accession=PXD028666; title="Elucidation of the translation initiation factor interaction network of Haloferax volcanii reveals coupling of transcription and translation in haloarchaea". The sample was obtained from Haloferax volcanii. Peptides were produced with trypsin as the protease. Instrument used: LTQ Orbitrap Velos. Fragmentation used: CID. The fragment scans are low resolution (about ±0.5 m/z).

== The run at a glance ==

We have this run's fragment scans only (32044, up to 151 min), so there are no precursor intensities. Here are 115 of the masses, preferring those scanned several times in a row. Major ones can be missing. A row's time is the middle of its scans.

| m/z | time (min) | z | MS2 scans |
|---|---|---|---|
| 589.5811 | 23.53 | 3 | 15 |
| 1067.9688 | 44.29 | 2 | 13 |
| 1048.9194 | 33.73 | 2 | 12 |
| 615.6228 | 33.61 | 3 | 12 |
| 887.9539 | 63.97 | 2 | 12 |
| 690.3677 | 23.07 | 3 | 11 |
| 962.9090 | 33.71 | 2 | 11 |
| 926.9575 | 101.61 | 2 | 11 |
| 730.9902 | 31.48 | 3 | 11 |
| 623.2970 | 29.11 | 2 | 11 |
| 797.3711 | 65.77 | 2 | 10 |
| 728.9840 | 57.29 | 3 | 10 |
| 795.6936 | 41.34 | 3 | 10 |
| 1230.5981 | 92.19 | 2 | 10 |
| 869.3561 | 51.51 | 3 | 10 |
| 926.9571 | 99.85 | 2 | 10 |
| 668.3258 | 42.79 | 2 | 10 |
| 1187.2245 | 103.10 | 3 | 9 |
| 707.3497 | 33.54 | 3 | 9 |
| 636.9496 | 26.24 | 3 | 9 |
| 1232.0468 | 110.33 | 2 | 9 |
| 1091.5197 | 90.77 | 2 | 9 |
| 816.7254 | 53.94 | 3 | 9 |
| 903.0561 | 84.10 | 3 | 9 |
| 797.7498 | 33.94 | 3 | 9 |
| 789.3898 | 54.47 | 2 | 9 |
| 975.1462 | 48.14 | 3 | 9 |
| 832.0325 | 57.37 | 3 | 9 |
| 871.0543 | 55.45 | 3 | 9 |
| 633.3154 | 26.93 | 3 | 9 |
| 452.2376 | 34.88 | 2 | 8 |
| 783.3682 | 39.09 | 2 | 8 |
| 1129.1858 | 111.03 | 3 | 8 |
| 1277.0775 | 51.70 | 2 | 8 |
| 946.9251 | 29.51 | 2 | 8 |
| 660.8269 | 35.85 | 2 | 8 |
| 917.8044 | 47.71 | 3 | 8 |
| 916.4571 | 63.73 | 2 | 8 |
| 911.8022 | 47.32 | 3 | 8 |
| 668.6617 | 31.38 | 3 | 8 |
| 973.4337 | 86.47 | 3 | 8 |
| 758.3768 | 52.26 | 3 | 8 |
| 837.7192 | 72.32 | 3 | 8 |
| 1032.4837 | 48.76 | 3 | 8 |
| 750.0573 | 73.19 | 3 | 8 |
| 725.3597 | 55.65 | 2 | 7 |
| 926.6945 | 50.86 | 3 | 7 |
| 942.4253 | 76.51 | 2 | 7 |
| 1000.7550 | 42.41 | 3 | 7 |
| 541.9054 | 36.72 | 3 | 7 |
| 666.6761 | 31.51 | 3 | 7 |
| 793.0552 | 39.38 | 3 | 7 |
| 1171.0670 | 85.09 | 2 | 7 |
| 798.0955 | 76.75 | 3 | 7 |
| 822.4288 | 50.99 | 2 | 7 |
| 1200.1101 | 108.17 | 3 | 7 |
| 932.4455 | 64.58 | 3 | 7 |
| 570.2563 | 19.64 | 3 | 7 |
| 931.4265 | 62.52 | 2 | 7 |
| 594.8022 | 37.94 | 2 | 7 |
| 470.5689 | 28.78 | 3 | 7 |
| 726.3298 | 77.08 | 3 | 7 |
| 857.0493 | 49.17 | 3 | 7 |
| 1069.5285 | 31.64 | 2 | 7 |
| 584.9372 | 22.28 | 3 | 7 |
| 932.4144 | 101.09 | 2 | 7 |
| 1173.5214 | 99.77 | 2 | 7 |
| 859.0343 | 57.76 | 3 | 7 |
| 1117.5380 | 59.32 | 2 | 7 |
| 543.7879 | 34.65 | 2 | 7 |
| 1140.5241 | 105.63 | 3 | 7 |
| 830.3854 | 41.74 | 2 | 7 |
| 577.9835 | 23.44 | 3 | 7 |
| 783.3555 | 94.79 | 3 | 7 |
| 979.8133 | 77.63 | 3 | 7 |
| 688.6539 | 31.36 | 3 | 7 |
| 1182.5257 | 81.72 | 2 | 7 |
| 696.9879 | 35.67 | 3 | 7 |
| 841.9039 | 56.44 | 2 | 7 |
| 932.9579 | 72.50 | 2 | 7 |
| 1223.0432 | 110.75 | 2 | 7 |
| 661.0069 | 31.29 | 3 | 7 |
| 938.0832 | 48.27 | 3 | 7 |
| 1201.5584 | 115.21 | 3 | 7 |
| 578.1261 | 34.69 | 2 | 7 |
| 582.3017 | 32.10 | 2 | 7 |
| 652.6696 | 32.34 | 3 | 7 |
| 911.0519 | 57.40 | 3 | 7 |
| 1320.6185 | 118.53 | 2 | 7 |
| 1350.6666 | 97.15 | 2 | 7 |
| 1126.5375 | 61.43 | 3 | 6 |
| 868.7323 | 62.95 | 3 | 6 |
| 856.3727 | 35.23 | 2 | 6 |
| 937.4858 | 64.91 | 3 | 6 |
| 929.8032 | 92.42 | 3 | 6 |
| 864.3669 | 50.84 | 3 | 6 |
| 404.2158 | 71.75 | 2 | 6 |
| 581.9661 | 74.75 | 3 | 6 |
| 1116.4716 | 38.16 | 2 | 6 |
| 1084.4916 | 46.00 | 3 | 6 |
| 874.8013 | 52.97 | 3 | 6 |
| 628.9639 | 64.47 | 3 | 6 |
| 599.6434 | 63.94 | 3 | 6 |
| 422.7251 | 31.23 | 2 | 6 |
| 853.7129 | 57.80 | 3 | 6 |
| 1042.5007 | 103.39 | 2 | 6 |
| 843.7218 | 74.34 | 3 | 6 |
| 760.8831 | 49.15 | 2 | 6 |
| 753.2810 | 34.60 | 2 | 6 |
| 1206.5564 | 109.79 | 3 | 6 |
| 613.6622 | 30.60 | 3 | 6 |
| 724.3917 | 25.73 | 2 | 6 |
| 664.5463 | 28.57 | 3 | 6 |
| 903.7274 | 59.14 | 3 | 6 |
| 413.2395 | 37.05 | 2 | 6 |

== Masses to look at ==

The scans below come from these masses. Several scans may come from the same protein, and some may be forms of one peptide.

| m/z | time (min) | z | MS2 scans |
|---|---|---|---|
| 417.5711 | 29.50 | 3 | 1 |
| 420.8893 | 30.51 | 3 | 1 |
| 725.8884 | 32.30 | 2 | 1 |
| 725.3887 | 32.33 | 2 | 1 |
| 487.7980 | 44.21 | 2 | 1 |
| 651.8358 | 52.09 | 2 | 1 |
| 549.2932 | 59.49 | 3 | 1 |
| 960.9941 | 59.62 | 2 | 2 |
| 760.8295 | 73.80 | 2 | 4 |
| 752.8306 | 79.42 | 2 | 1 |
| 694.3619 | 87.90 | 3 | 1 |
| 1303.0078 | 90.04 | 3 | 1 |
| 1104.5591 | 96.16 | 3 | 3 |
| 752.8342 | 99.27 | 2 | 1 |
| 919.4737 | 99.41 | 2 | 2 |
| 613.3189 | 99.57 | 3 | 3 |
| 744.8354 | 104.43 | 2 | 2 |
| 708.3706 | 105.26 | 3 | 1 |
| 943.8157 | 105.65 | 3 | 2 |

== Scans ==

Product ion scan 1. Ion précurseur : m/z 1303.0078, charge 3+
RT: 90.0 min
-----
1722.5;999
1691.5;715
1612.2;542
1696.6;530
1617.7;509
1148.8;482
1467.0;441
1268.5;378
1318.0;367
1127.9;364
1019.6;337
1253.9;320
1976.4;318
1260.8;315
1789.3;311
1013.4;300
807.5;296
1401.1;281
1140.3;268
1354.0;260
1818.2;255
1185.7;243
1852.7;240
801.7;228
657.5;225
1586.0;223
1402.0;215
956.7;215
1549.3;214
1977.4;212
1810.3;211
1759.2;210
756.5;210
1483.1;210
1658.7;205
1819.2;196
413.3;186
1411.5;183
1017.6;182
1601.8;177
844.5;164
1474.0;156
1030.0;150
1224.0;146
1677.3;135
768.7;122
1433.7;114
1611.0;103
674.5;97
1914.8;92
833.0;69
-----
Sequence: AITKIESQSPGYRDIVSELHAHTGDASVVGITGSPGAGK isolated at M+1 [tentative]
From: Methylmalonyl Co-A mutase-associated GTPase MeaB (meaB, A0A558G8S4), if the peptide is right
Fragment matches:
m/z 657.5: y8-NH3
m/z 674.5: y8
m/z 844.5: y10
m/z 1148.8: b21^2+
m/z 1253.9: b38^3+
m/z 1354.0: b25^2+
m/z 1611.0: y18
m/z 1658.7: b32-H2O^2+ or b32-NH3^2+

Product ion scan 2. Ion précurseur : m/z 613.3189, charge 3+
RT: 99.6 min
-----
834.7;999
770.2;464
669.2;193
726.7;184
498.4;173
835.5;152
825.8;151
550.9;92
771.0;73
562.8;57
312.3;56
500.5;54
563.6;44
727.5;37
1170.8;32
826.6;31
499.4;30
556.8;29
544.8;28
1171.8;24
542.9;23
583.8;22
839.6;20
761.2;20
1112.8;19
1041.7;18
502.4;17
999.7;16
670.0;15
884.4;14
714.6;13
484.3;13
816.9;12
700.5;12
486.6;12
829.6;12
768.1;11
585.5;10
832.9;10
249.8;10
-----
Sequence: AVESDLVERLLDGEHR [confident]
From: Methylmalonyl Co-A mutase-associated GTPase MeaB (meaB, A0A558G8S4)
Fragment matches:
m/z 312.3: y2
m/z 498.4: y4
m/z 499.4: y4 isotope
m/z 500.5: b9^2+
m/z 502.4: b5
m/z 550.9: y14-H2O^3+
m/z 562.8: y9^2+
m/z 669.2: y11^2+
m/z 726.7: y12^2+
m/z 761.2: y13-H2O^2+
m/z 770.2: y13^2+
m/z 825.8: y14-H2O^2+
m/z 834.7: y14^2+
m/z 839.6: y7
m/z 999.7: b9
m/z 1112.8: b10

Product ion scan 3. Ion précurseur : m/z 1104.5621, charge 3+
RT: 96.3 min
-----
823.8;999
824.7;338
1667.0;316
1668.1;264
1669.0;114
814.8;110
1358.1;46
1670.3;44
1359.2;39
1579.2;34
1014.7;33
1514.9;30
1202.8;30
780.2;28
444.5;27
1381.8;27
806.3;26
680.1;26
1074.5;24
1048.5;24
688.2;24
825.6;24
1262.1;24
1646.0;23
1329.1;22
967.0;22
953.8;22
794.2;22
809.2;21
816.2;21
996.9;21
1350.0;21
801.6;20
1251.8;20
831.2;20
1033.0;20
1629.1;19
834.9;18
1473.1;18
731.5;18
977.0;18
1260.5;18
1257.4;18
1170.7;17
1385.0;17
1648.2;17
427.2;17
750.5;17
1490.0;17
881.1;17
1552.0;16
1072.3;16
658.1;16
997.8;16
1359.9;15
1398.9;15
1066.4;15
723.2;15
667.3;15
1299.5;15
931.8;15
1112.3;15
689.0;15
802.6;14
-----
Sequence: YYRDQGETVGVIAVDPSSPYTGGAVLGDRIR [fairly confident]
From: Methylmalonyl Co-A mutase-associated GTPase MeaB (meaB, A0A558G8S4)
Fragment matches:
m/z 444.5: y3
m/z 688.2: y13^2+
m/z 814.8: y16-H2O^2+
m/z 823.8: y16^2+
m/z 1251.8: b11-NH3
m/z 1358.1: y27^2+
m/z 1381.8: b12
m/z 1646.0: y16
m/z 1667.0: b15
m/z 1668.1: b15 isotope

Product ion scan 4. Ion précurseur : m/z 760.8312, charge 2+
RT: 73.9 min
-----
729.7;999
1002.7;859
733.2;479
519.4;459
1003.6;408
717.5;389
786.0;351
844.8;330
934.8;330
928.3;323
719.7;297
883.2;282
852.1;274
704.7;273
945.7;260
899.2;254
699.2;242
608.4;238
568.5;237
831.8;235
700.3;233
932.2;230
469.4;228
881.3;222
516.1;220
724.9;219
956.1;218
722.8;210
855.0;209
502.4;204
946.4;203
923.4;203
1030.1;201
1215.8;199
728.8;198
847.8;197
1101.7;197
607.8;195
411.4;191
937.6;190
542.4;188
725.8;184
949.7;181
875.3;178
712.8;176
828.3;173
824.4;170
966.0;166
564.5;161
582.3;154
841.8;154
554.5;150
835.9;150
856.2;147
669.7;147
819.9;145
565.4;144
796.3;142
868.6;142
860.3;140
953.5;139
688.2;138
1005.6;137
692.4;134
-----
Sequence: M[+15.9949]ASNVGDM[+15.9949]DVFFR [fairly confident]
From: Methylmalonyl Co-A mutase-associated GTPase MeaB (meaB, A0A558G8S4)
Fragment matches:
m/z 469.4: y3
m/z 502.4: b5-NH3
m/z 519.4: b5
m/z 568.5: y4
m/z 945.7: y7
m/z 953.5: b9
m/z 1002.7: y8
m/z 1003.6: y8 isotope
m/z 1101.7: y9
m/z 1215.8: y10

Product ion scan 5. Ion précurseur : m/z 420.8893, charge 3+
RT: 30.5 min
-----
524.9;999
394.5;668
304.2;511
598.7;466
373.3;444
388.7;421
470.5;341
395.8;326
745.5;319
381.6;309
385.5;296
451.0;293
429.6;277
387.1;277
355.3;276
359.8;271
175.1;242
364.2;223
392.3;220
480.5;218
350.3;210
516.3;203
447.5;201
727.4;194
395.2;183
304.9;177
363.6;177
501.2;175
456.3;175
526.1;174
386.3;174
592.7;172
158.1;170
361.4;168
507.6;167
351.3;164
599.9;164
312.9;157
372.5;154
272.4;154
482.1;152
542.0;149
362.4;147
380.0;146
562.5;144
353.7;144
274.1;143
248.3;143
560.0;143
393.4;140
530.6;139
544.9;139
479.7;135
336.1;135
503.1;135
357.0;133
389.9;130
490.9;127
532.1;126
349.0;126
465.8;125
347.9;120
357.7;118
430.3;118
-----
Sequence: SRAVESDLVER [fairly confident]
From: Methylmalonyl Co-A mutase-associated GTPase MeaB (meaB, A0A558G8S4)
Fragment matches:
m/z 158.1: b3^2+ or y1-NH3
m/z 175.1: y1
m/z 272.4: b5^2+
m/z 304.2: y2
m/z 359.8: y6^2+
m/z 373.3: b7^2+
m/z 470.5: b9-H2O^2+
m/z 516.3: y4
m/z 745.5: b7

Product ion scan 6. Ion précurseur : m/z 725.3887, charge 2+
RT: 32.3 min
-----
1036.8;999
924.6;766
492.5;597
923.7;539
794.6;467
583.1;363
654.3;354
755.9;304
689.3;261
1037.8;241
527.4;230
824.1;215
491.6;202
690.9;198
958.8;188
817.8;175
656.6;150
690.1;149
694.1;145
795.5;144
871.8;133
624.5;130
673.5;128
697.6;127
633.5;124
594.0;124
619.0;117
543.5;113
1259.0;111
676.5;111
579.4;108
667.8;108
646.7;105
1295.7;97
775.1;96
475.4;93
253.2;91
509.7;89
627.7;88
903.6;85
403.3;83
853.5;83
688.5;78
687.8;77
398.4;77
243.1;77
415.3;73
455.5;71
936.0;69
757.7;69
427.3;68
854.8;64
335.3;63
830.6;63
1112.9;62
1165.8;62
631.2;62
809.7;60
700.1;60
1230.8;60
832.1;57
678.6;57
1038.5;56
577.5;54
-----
Sequence: AITKIESQSPGYR [confident]
From: Methylmalonyl Co-A mutase-associated GTPase MeaB (meaB, A0A558G8S4)
Fragment matches:
m/z 475.4: y4-NH3
m/z 492.5: y4
m/z 527.4: b5
m/z 579.4: y5
m/z 583.1: y10^2+
m/z 624.5: y11-H2O^2+
m/z 633.5: y11^2+
m/z 656.6: b6
m/z 794.6: y7
m/z 795.5: y7 isotope
m/z 854.8: b8-NH3
m/z 871.8: b8
m/z 923.7: y8
m/z 958.8: b9
m/z 1036.8: y9
m/z 1112.9: b11

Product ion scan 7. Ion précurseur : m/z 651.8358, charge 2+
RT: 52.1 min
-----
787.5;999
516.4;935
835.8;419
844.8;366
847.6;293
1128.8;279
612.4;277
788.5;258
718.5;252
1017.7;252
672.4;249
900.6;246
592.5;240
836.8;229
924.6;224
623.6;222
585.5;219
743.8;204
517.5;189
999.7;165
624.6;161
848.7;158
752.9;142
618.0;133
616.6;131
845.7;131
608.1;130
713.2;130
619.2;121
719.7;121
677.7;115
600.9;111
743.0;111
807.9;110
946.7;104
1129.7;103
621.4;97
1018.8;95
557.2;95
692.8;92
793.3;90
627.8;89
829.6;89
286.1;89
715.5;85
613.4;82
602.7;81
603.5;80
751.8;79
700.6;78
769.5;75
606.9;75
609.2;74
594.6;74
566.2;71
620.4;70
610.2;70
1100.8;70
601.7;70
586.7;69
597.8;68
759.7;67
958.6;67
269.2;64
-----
Sequence: [+42.0106]-SRAVESDLVER [confident]
From: Methylmalonyl Co-A mutase-associated GTPase MeaB (meaB, A0A558G8S4)
Fragment matches:
m/z 269.2: b2-NH3
m/z 516.4: y4
m/z 517.5: y4 isotope
m/z 585.5: b5
m/z 672.4: b6
m/z 700.6: y6-H2O
m/z 718.5: y6
m/z 719.7: y6 isotope
m/z 769.5: b7-H2O
m/z 787.5: b7
m/z 788.5: b7 isotope
m/z 847.6: y7
m/z 848.7: y7 isotope
m/z 900.6: b8
m/z 946.7: y8
m/z 999.7: b9
m/z 1017.7: y9
m/z 1018.8: y9 isotope
m/z 1128.8: b10
m/z 1129.7: b10 isotope

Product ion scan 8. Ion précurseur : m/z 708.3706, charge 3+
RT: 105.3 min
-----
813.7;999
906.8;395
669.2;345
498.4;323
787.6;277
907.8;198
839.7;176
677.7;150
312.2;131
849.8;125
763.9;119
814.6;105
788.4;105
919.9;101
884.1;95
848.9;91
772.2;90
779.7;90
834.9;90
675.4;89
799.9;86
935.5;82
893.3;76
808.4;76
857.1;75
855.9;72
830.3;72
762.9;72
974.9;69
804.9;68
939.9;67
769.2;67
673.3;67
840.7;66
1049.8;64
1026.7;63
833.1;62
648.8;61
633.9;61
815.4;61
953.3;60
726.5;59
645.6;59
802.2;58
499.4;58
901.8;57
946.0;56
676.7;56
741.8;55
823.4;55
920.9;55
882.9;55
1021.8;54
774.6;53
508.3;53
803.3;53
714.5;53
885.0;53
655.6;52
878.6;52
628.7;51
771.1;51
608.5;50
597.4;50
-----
Relative to scan 2, the neutral mass is about 285.16 Da heavier. Shared peaks include that scan's y2, y4, y7 and y11^2+. Shifted by that mass: scan 2's b5 to 787.6 (b7 here).
Sequence: [+42.0106]-SRAVESDLVERLLDGEHR [tentative]
From: Methylmalonyl Co-A mutase-associated GTPase MeaB (meaB, A0A558G8S4), if the peptide is right
Fragment matches:
m/z 312.2: y2
m/z 498.4: y4
m/z 499.4: y4 isotope
m/z 669.2: y11^2+
m/z 787.6: b7
m/z 788.4: b7 isotope
m/z 813.7: b14^2+
m/z 839.7: y7
m/z 840.7: y7 isotope
m/z 884.1: y15^2+
m/z 906.8: b16^2+
m/z 919.9: y16^2+

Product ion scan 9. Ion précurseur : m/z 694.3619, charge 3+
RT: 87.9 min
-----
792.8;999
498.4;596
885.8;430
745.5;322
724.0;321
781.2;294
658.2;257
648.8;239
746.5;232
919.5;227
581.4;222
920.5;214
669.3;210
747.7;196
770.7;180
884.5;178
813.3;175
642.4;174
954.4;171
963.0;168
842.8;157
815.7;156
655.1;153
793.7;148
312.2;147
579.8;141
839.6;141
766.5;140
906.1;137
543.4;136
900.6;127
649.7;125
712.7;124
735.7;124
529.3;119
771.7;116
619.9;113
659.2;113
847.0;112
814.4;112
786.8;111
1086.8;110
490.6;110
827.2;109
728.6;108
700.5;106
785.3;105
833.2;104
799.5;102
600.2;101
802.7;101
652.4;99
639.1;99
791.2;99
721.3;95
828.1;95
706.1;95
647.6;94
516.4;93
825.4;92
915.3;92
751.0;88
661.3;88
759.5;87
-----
Compared with scan 2, this peptide measures about 243.13 Da heavier. Recurring here: that scan's y2, y4 and y7. Shifted by that mass: scan 2's b5 to 745.5 (b7 here).
Sequence: SRAVESDLVERLLDGEHR [leaning]
From: Methylmalonyl Co-A mutase-associated GTPase MeaB (meaB, A0A558G8S4), if the peptide is right
Fragment matches:
m/z 312.2: y2
m/z 498.4: y4
m/z 543.4: b5
m/z 745.5: b7
m/z 792.8: b14^2+
m/z 839.6: y7
m/z 885.8: b16^2+
m/z 919.5: y16^2+
m/z 954.4: b17^2+
m/z 1086.8: b10

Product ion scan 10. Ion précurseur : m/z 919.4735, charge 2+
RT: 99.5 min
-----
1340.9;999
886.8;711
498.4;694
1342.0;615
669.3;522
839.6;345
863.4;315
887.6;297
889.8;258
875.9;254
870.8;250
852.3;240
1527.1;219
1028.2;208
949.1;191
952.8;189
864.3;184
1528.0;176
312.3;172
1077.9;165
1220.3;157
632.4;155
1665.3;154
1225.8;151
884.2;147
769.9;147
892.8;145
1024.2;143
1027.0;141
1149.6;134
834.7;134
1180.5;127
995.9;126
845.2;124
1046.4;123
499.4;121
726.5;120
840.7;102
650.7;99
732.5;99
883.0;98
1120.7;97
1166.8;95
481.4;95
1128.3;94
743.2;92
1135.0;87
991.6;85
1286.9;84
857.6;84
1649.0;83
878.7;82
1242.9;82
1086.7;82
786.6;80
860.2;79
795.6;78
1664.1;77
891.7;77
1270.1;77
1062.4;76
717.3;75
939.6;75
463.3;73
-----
Same neutral mass as scan 2, in a different charge state and at about the same time. Shared peaks include that scan's y2, y4, y7, y11^2+ and y14^2+.
Sequence: AVESDLVERLLDGEHR [confident]
From: Methylmalonyl Co-A mutase-associated GTPase MeaB (meaB, A0A558G8S4)
Fragment matches:
m/z 312.3: y2
m/z 481.4: y4-NH3
m/z 498.4: y4
m/z 499.4: y4 isotope
m/z 669.3: y11^2+
m/z 726.5: y6
m/z 834.7: y14^2+
m/z 839.6: y7
m/z 840.7: y7 isotope
m/z 884.2: y15^2+
m/z 1225.8: b11
m/z 1340.9: b12
m/z 1342.0: b12 isotope
m/z 1664.1: b15

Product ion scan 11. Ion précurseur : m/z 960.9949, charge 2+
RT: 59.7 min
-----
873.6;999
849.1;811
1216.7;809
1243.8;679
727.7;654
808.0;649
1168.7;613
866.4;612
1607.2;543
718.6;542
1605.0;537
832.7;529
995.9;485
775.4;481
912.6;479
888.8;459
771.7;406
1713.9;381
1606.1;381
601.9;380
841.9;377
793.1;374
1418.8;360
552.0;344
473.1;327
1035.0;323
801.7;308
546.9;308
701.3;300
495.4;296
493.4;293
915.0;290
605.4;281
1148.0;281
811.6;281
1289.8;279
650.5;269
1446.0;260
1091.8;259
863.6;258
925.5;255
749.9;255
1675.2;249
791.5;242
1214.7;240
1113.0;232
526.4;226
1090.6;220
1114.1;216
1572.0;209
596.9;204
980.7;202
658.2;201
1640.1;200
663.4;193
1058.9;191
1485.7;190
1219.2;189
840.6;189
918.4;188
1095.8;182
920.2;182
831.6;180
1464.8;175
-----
Sequence: SMSARGQLGGLSTATADAVK [fairly confident]
From: Methylmalonyl Co-A mutase-associated GTPase MeaB (meaB, A0A558G8S4)
Fragment matches:
m/z 701.3: b7-NH3
m/z 718.6: b7
m/z 831.6: b8
m/z 863.6: y9
m/z 888.8: b9
m/z 1058.9: b11
m/z 1090.6: y12
m/z 1289.8: a14
m/z 1418.8: b15
m/z 1605.0: b17
m/z 1606.1: b17 isotope

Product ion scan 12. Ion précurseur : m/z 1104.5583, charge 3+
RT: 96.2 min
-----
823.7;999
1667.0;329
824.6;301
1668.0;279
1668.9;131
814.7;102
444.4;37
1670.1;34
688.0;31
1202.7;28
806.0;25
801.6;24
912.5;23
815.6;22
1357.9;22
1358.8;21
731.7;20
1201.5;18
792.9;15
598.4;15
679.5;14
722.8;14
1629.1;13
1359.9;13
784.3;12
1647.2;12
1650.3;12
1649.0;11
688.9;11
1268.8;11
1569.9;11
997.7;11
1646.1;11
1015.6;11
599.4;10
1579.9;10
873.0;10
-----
The same precursor as scan 3 and at about the same time. The peaks in common include that scan's b15, y3, y13^2+ and y16^2+.
Sequence: YYRDQGETVGVIAVDPSSPYTGGAVLGDRIR [tentative]
From: Methylmalonyl Co-A mutase-associated GTPase MeaB (meaB, A0A558G8S4), if the peptide is right
Fragment matches:
m/z 444.4: y3
m/z 688.0: y13^2+
m/z 814.7: y16-H2O^2+
m/z 823.7: y16^2+
m/z 912.5: b7
m/z 1667.0: b15
m/z 1668.0: b15 isotope

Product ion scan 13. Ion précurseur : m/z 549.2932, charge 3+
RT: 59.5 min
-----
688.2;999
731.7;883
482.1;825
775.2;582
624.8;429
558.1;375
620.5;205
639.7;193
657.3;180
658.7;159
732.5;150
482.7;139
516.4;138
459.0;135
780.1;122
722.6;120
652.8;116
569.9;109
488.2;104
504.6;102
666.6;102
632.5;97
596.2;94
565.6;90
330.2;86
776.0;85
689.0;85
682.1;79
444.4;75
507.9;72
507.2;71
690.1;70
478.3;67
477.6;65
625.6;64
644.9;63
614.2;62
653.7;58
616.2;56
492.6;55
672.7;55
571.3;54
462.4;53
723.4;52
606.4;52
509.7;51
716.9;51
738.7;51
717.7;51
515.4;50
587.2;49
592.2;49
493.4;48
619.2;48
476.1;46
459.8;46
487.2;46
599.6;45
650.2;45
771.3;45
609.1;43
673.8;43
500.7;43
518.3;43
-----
Sequence: PSSPYTGGAVLGDRIR [confident]
From: Methylmalonyl Co-A mutase-associated GTPase MeaB (meaB, A0A558G8S4)
Fragment matches:
m/z 444.4: y3
m/z 488.2: y14^3+
m/z 558.1: y11^2+
m/z 639.7: y12^2+
m/z 688.2: y13^2+
m/z 731.7: y14^2+
m/z 775.2: y15^2+

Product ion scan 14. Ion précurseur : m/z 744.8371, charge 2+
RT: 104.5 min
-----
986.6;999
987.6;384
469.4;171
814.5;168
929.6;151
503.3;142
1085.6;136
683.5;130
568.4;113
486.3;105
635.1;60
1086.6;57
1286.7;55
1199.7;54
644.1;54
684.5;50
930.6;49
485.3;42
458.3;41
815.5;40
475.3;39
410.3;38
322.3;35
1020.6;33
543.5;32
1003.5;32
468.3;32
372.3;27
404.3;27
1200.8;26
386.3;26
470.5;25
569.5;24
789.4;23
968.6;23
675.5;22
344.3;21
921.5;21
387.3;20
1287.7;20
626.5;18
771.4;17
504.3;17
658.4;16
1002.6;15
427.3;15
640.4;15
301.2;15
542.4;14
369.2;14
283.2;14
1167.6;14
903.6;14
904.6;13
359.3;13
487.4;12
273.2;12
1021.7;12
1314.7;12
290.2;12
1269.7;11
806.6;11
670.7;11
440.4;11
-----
Compared with scan 4, this peptide measures about 31.99 Da lighter. The peaks in common include scan 4's y3 and y4. Shifted by that mass: scan 4's b9 to 921.5.
Sequence: MASNVGDMDVFFR [confident]
From: Methylmalonyl Co-A mutase-associated GTPase MeaB (meaB, A0A558G8S4)
Fragment matches:
m/z 322.3: y2
m/z 386.3: b4-H2O
m/z 404.3: b4
m/z 469.4: y3
m/z 470.5: y3 isotope
m/z 475.3: a5
m/z 485.3: b5-H2O
m/z 486.3: b5-NH3
m/z 487.4: b5-NH3 isotope
m/z 503.3: b5
m/z 504.3: b5 isotope
m/z 542.4: b6-H2O
m/z 568.4: y4
m/z 569.5: y4 isotope
m/z 644.1: y11^2+
m/z 675.5: b7
m/z 683.5: y5
m/z 684.5: y5 isotope
m/z 789.4: b8-NH3
m/z 814.5: y6
m/z 815.5: y6 isotope
m/z 921.5: b9
m/z 929.6: y7
m/z 930.6: y7 isotope
m/z 968.6: y8-H2O
m/z 986.6: y8
m/z 987.6: y8 isotope
m/z 1003.5: b10-NH3
m/z 1020.6: b10
m/z 1021.7: b10 isotope
m/z 1085.6: y9
m/z 1086.6: y9 isotope
m/z 1167.6: b11
m/z 1199.7: y10
m/z 1200.8: y10 isotope
m/z 1286.7: y11
m/z 1287.7: y11 isotope

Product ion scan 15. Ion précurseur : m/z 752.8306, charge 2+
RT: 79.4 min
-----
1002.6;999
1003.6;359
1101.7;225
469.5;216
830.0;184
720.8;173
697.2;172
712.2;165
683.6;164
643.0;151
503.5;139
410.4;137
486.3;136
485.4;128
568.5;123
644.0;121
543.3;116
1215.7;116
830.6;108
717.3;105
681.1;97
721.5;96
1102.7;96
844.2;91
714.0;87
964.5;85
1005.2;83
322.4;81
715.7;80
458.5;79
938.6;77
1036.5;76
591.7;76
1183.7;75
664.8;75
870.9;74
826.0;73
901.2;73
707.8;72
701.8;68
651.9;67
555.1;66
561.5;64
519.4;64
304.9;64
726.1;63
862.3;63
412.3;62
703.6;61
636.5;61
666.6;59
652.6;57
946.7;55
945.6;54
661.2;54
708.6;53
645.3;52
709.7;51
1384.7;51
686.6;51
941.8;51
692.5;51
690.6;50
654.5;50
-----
Compared with scan 4, the neutral mass is about 16.00 Da lighter. Shared peaks include that scan's y3, y4, y7, y8, y9 and y10. Shifted by that mass: scan 4's b5 to 503.5.
Sequence: MASNVGDM[+15.9949]DVFFR [confident]
From: Methylmalonyl Co-A mutase-associated GTPase MeaB (meaB, A0A558G8S4)
Fragment matches:
m/z 322.4: y2
m/z 469.5: y3
m/z 485.4: b5-H2O
m/z 486.3: b5-NH3
m/z 503.5: b5
m/z 568.5: y4
m/z 643.0: y11-H2O^2+
m/z 651.9: y11^2+
m/z 666.6: y5-NH3
m/z 683.6: y5
m/z 830.6: y6
m/z 945.6: y7
m/z 1002.6: y8
m/z 1003.6: y8 isotope
m/z 1036.5: b10
m/z 1101.7: y9
m/z 1102.7: y9 isotope
m/z 1183.7: b11
m/z 1215.7: y10

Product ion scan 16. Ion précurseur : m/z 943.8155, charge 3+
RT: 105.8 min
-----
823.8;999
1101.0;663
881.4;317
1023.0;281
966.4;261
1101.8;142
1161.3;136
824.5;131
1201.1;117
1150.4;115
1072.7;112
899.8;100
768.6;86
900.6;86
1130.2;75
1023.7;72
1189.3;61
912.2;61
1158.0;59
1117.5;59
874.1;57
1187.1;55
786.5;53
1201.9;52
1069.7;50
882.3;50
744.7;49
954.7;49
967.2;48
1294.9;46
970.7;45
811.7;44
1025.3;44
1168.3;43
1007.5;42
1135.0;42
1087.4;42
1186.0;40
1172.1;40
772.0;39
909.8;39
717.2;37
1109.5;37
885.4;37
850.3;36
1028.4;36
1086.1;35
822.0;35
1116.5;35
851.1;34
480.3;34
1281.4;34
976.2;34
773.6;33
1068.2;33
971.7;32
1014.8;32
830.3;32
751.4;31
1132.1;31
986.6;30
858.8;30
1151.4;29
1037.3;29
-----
Sequence: DQGETVGVIAVDPSSPYTGGAVLGDRIR [fairly confident]
From: Methylmalonyl Co-A mutase-associated GTPase MeaB (meaB, A0A558G8S4)
Fragment matches:
m/z 786.5: b8
m/z 823.8: y16^2+
m/z 881.4: y17^2+
m/z 899.8: y8
m/z 966.4: y19^2+ or b20^2+
m/z 970.7: b10
m/z 971.7: b10 isotope
m/z 1023.0: y20^2+
m/z 1069.7: b11
m/z 1101.0: y22^2+
m/z 1150.4: y23^2+
m/z 1201.1: y24^2+

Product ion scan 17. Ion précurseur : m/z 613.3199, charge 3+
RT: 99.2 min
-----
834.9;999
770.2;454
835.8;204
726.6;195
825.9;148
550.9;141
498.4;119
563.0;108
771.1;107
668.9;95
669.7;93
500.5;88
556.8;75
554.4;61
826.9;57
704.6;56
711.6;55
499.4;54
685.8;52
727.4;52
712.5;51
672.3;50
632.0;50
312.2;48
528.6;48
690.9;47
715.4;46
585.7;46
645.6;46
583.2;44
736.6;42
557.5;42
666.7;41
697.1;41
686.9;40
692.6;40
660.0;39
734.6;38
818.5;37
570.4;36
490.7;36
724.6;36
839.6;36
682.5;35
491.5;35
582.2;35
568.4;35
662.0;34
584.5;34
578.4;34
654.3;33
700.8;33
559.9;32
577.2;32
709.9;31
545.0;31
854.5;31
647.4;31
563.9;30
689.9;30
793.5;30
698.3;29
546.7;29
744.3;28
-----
The same precursor as scan 2 and at about the same time. Recurring here: that scan's b9^2+, y2, y4, y7, y9^2+, y11^2+, y13^2+ and y14^2+.
Sequence: AVESDLVERLLDGEHR [confident]
From: Methylmalonyl Co-A mutase-associated GTPase MeaB (meaB, A0A558G8S4)
Fragment matches:
m/z 312.2: y2
m/z 498.4: y4
m/z 499.4: y4 isotope
m/z 500.5: b9^2+
m/z 550.9: y14-H2O^3+
m/z 563.0: y9^2+
m/z 668.9: y11^2+
m/z 726.6: y12^2+ or y6
m/z 770.2: y13^2+
m/z 834.9: y14^2+
m/z 839.6: y7

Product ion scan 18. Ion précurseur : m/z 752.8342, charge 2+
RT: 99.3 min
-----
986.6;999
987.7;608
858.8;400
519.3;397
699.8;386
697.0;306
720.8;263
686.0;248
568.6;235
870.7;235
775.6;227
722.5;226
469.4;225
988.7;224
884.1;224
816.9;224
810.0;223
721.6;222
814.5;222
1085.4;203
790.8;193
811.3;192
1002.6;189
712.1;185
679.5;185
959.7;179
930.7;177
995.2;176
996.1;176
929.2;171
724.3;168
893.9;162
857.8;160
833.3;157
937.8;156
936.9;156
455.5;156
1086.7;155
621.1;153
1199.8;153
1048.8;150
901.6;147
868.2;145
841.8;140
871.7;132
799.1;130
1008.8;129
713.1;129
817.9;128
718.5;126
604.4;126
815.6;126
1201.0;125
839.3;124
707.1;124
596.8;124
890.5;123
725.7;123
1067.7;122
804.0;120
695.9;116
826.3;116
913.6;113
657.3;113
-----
Against scan 4, the neutral mass is about 15.99 Da lighter. Recurring here: scan 4's b5 and y3. Shifted by that mass: scan 4's y8 to 986.6.
Sequence: M[+15.9949]ASNVGDMDVFFR [confident]
From: Methylmalonyl Co-A mutase-associated GTPase MeaB (meaB, A0A558G8S4)
Fragment matches:
m/z 469.4: y3
m/z 519.3: b5
m/z 679.5: y12^2+
m/z 814.5: y6
m/z 815.6: y6 isotope
m/z 986.6: y8
m/z 987.7: y8 isotope

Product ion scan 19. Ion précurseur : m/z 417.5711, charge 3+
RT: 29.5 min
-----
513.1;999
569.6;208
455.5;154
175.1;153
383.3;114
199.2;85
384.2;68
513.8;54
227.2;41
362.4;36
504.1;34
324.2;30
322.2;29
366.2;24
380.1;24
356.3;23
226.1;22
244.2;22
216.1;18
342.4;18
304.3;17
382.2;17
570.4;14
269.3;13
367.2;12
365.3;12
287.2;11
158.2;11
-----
Sequence: LLDGEHRALAR [confident]
From: Methylmalonyl Co-A mutase-associated GTPase MeaB (meaB, A0A558G8S4)
Fragment matches:
m/z 175.1: y1
m/z 199.2: a2
m/z 227.2: b2
m/z 362.4: y6^2+
m/z 380.1: y10^3+
m/z 455.5: y8^2+
m/z 513.1: y9^2+
m/z 569.6: y10^2+

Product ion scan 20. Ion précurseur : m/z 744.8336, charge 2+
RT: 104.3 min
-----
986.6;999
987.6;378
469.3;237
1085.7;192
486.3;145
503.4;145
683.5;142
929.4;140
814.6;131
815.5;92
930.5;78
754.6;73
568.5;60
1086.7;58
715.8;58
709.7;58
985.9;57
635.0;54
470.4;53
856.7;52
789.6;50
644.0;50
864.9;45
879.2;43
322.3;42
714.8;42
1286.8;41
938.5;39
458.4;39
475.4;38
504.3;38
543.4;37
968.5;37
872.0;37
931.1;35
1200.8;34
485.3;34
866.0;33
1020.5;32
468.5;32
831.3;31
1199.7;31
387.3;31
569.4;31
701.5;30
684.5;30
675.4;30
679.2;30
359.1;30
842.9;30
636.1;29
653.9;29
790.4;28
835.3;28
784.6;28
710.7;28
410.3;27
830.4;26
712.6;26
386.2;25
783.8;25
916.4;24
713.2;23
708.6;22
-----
Same precursor as scan 14 and at about the same time. Shared peaks include that scan's y4, y5, y6, y7, y8, y9, y10 and y11^2+.
Sequence: MASNVGDMDVFFR [confident]
From: Methylmalonyl Co-A mutase-associated GTPase MeaB (meaB, A0A558G8S4)
Fragment matches:
m/z 322.3: y2
m/z 386.2: b4-H2O
m/z 387.3: b4-NH3
m/z 469.3: y3
m/z 470.4: y3 isotope
m/z 475.4: a5
m/z 485.3: b5-H2O
m/z 486.3: b5-NH3
m/z 503.4: b5
m/z 504.3: b5 isotope
m/z 568.5: y4
m/z 644.0: y11^2+
m/z 675.4: b7
m/z 683.5: y5
m/z 684.5: y5 isotope
m/z 814.6: y6
m/z 929.4: y7
m/z 930.5: y7 isotope
m/z 968.5: y8-H2O
m/z 986.6: y8
m/z 987.6: y8 isotope
m/z 1020.5: b10
m/z 1085.7: y9
m/z 1086.7: y9 isotope
m/z 1199.7: y10

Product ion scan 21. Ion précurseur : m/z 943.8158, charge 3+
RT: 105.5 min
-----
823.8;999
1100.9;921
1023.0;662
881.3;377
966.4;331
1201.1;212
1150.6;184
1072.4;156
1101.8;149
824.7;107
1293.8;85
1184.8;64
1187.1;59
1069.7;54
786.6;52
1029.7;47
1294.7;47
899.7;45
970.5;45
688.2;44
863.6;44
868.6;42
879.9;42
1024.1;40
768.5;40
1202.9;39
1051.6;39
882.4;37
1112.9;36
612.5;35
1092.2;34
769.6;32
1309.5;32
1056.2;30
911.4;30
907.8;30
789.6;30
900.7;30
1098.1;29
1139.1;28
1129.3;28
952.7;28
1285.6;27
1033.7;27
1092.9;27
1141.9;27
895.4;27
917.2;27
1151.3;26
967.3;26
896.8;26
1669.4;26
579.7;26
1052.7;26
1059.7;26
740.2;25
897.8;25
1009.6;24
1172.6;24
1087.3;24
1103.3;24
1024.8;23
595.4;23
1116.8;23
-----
Same precursor as scan 16 and at about the same time. Shared peaks include that scan's b10, b11, y16^2+, y17^2+, y20^2+, y22^2+, y23^2+ and y24^2+.
Sequence: DQGETVGVIAVDPSSPYTGGAVLGDRIR [fairly confident]
From: Methylmalonyl Co-A mutase-associated GTPase MeaB (meaB, A0A558G8S4)
Fragment matches:
m/z 612.5: b6-H2O
m/z 786.6: b8
m/z 823.8: y16^2+
m/z 881.3: y17^2+
m/z 952.7: b10-H2O
m/z 966.4: y19^2+ or b20^2+
m/z 970.5: b10
m/z 1023.0: y20^2+
m/z 1069.7: b11
m/z 1072.4: y21^2+
m/z 1100.9: y22^2+
m/z 1150.6: y23^2+
m/z 1184.8: b12
m/z 1201.1: y24^2+
m/z 1293.8: y26^2+

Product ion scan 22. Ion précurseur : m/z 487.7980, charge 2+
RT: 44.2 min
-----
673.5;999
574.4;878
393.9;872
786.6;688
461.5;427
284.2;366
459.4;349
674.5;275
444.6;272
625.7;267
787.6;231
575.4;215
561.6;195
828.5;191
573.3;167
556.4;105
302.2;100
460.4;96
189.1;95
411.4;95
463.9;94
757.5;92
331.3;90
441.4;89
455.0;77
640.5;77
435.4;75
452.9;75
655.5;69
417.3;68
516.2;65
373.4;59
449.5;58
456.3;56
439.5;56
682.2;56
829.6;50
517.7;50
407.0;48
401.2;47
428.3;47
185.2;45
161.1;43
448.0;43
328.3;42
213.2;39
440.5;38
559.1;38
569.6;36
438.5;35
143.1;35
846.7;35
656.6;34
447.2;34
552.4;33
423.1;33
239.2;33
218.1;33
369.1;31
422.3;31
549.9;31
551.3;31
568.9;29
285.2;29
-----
Sequence: STLVDKLAK [confident]
From: Methylmalonyl Co-A mutase-associated GTPase MeaB (meaB, A0A558G8S4)
Fragment matches:
m/z 161.1: a2
m/z 189.1: b2
m/z 218.1: y2
m/z 284.2: b3-H2O
m/z 302.2: b3
m/z 331.3: y3
m/z 393.9: y7^2+
m/z 401.2: b4
m/z 441.4: y4-H2O
m/z 444.6: y8^2+
m/z 459.4: y4
m/z 460.4: y4 isotope
m/z 516.2: b5
m/z 556.4: y5-H2O
m/z 574.4: y5
m/z 575.4: y5 isotope
m/z 655.5: y6-H2O
m/z 656.6: y6-H2O isotope
m/z 673.5: y6
m/z 674.5: y6 isotope
m/z 757.5: b7
m/z 786.6: y7
m/z 787.6: y7 isotope
m/z 828.5: b8
m/z 829.6: b8 isotope

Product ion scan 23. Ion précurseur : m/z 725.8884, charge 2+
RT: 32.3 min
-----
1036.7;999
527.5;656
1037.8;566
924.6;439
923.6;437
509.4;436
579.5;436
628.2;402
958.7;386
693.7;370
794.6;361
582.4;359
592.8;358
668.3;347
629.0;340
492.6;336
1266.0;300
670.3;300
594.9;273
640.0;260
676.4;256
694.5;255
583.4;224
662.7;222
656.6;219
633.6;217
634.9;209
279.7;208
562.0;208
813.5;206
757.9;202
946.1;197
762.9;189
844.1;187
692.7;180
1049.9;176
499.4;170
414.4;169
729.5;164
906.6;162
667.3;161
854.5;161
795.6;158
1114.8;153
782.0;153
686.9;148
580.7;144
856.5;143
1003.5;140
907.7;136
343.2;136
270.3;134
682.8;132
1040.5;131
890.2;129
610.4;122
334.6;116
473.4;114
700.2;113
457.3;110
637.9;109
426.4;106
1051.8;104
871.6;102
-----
Sequence: AITKIESQSPGYR isolated at M+1 [confident]
From: Methylmalonyl Co-A mutase-associated GTPase MeaB (meaB, A0A558G8S4)
Fragment matches:
m/z 414.4: b4
m/z 492.6: y4
m/z 527.5: b5
m/z 579.5: y5
m/z 580.7: y5 isotope
m/z 633.6: y11^2+
m/z 656.6: b6
m/z 794.6: y7
m/z 795.6: y7 isotope
m/z 871.6: b8
m/z 906.6: y8-NH3
m/z 923.6: y8
m/z 958.7: b9
m/z 1036.7: y9
m/z 1037.8: y9 isotope
m/z 1266.0: y11

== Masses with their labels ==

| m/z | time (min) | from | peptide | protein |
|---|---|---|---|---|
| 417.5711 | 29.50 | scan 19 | LLDGEHRALAR | meaB |
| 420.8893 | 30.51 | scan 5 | SRAVESDLVER | meaB |
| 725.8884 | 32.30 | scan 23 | AITKIESQSPGYR isolated at M+1 | meaB |
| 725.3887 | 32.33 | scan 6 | AITKIESQSPGYR | meaB |
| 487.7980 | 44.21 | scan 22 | STLVDKLAK | meaB |
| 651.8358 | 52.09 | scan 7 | [+42.0106]-SRAVESDLVER | meaB |
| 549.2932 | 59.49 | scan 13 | PSSPYTGGAVLGDRIR | meaB |
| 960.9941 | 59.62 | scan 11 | SMSARGQLGGLSTATADAVK | meaB |
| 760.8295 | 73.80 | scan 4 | M[+15.9949]ASNVGDM[+15.9949]DVFFR | meaB |
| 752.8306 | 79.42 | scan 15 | MASNVGDM[+15.9949]DVFFR | meaB |
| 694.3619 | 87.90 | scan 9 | SRAVESDLVERLLDGEHR (uncertain) | meaB, if the peptide is right |
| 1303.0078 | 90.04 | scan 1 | AITKIESQSPGYRDIVSELHAHTGDASVVGITGSPGAGK isolated at M+1 (uncertain) | meaB, if the peptide is right |
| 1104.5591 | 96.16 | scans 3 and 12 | YYRDQGETVGVIAVDPSSPYTGGAVLGDRIR | meaB |
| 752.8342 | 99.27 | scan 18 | M[+15.9949]ASNVGDMDVFFR | meaB |
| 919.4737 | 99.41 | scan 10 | AVESDLVERLLDGEHR | meaB |
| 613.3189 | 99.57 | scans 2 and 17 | AVESDLVERLLDGEHR | meaB |
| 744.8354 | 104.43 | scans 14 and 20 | MASNVGDMDVFFR | meaB |
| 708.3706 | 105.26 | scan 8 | [+42.0106]-SRAVESDLVERLLDGEHR (uncertain) | meaB, if the peptide is right |
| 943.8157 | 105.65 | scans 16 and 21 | DQGETVGVIAVDPSSPYTGGAVLGDRIR | meaB |

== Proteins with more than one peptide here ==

- Scans 2, 3, 4, 5, 6, 7, 10, 11, 13, 14, 15, 16, 17, 18, 19, 20, 21, 22 and 23: 10 peptides of Methylmalonyl Co-A mutase-associated GTPase MeaB (meaB, A0A558G8S4). These scans cover residues 2-36 and 63-135 of its 370 residues. Scans 1, 8, 9 and 12 may belong here too.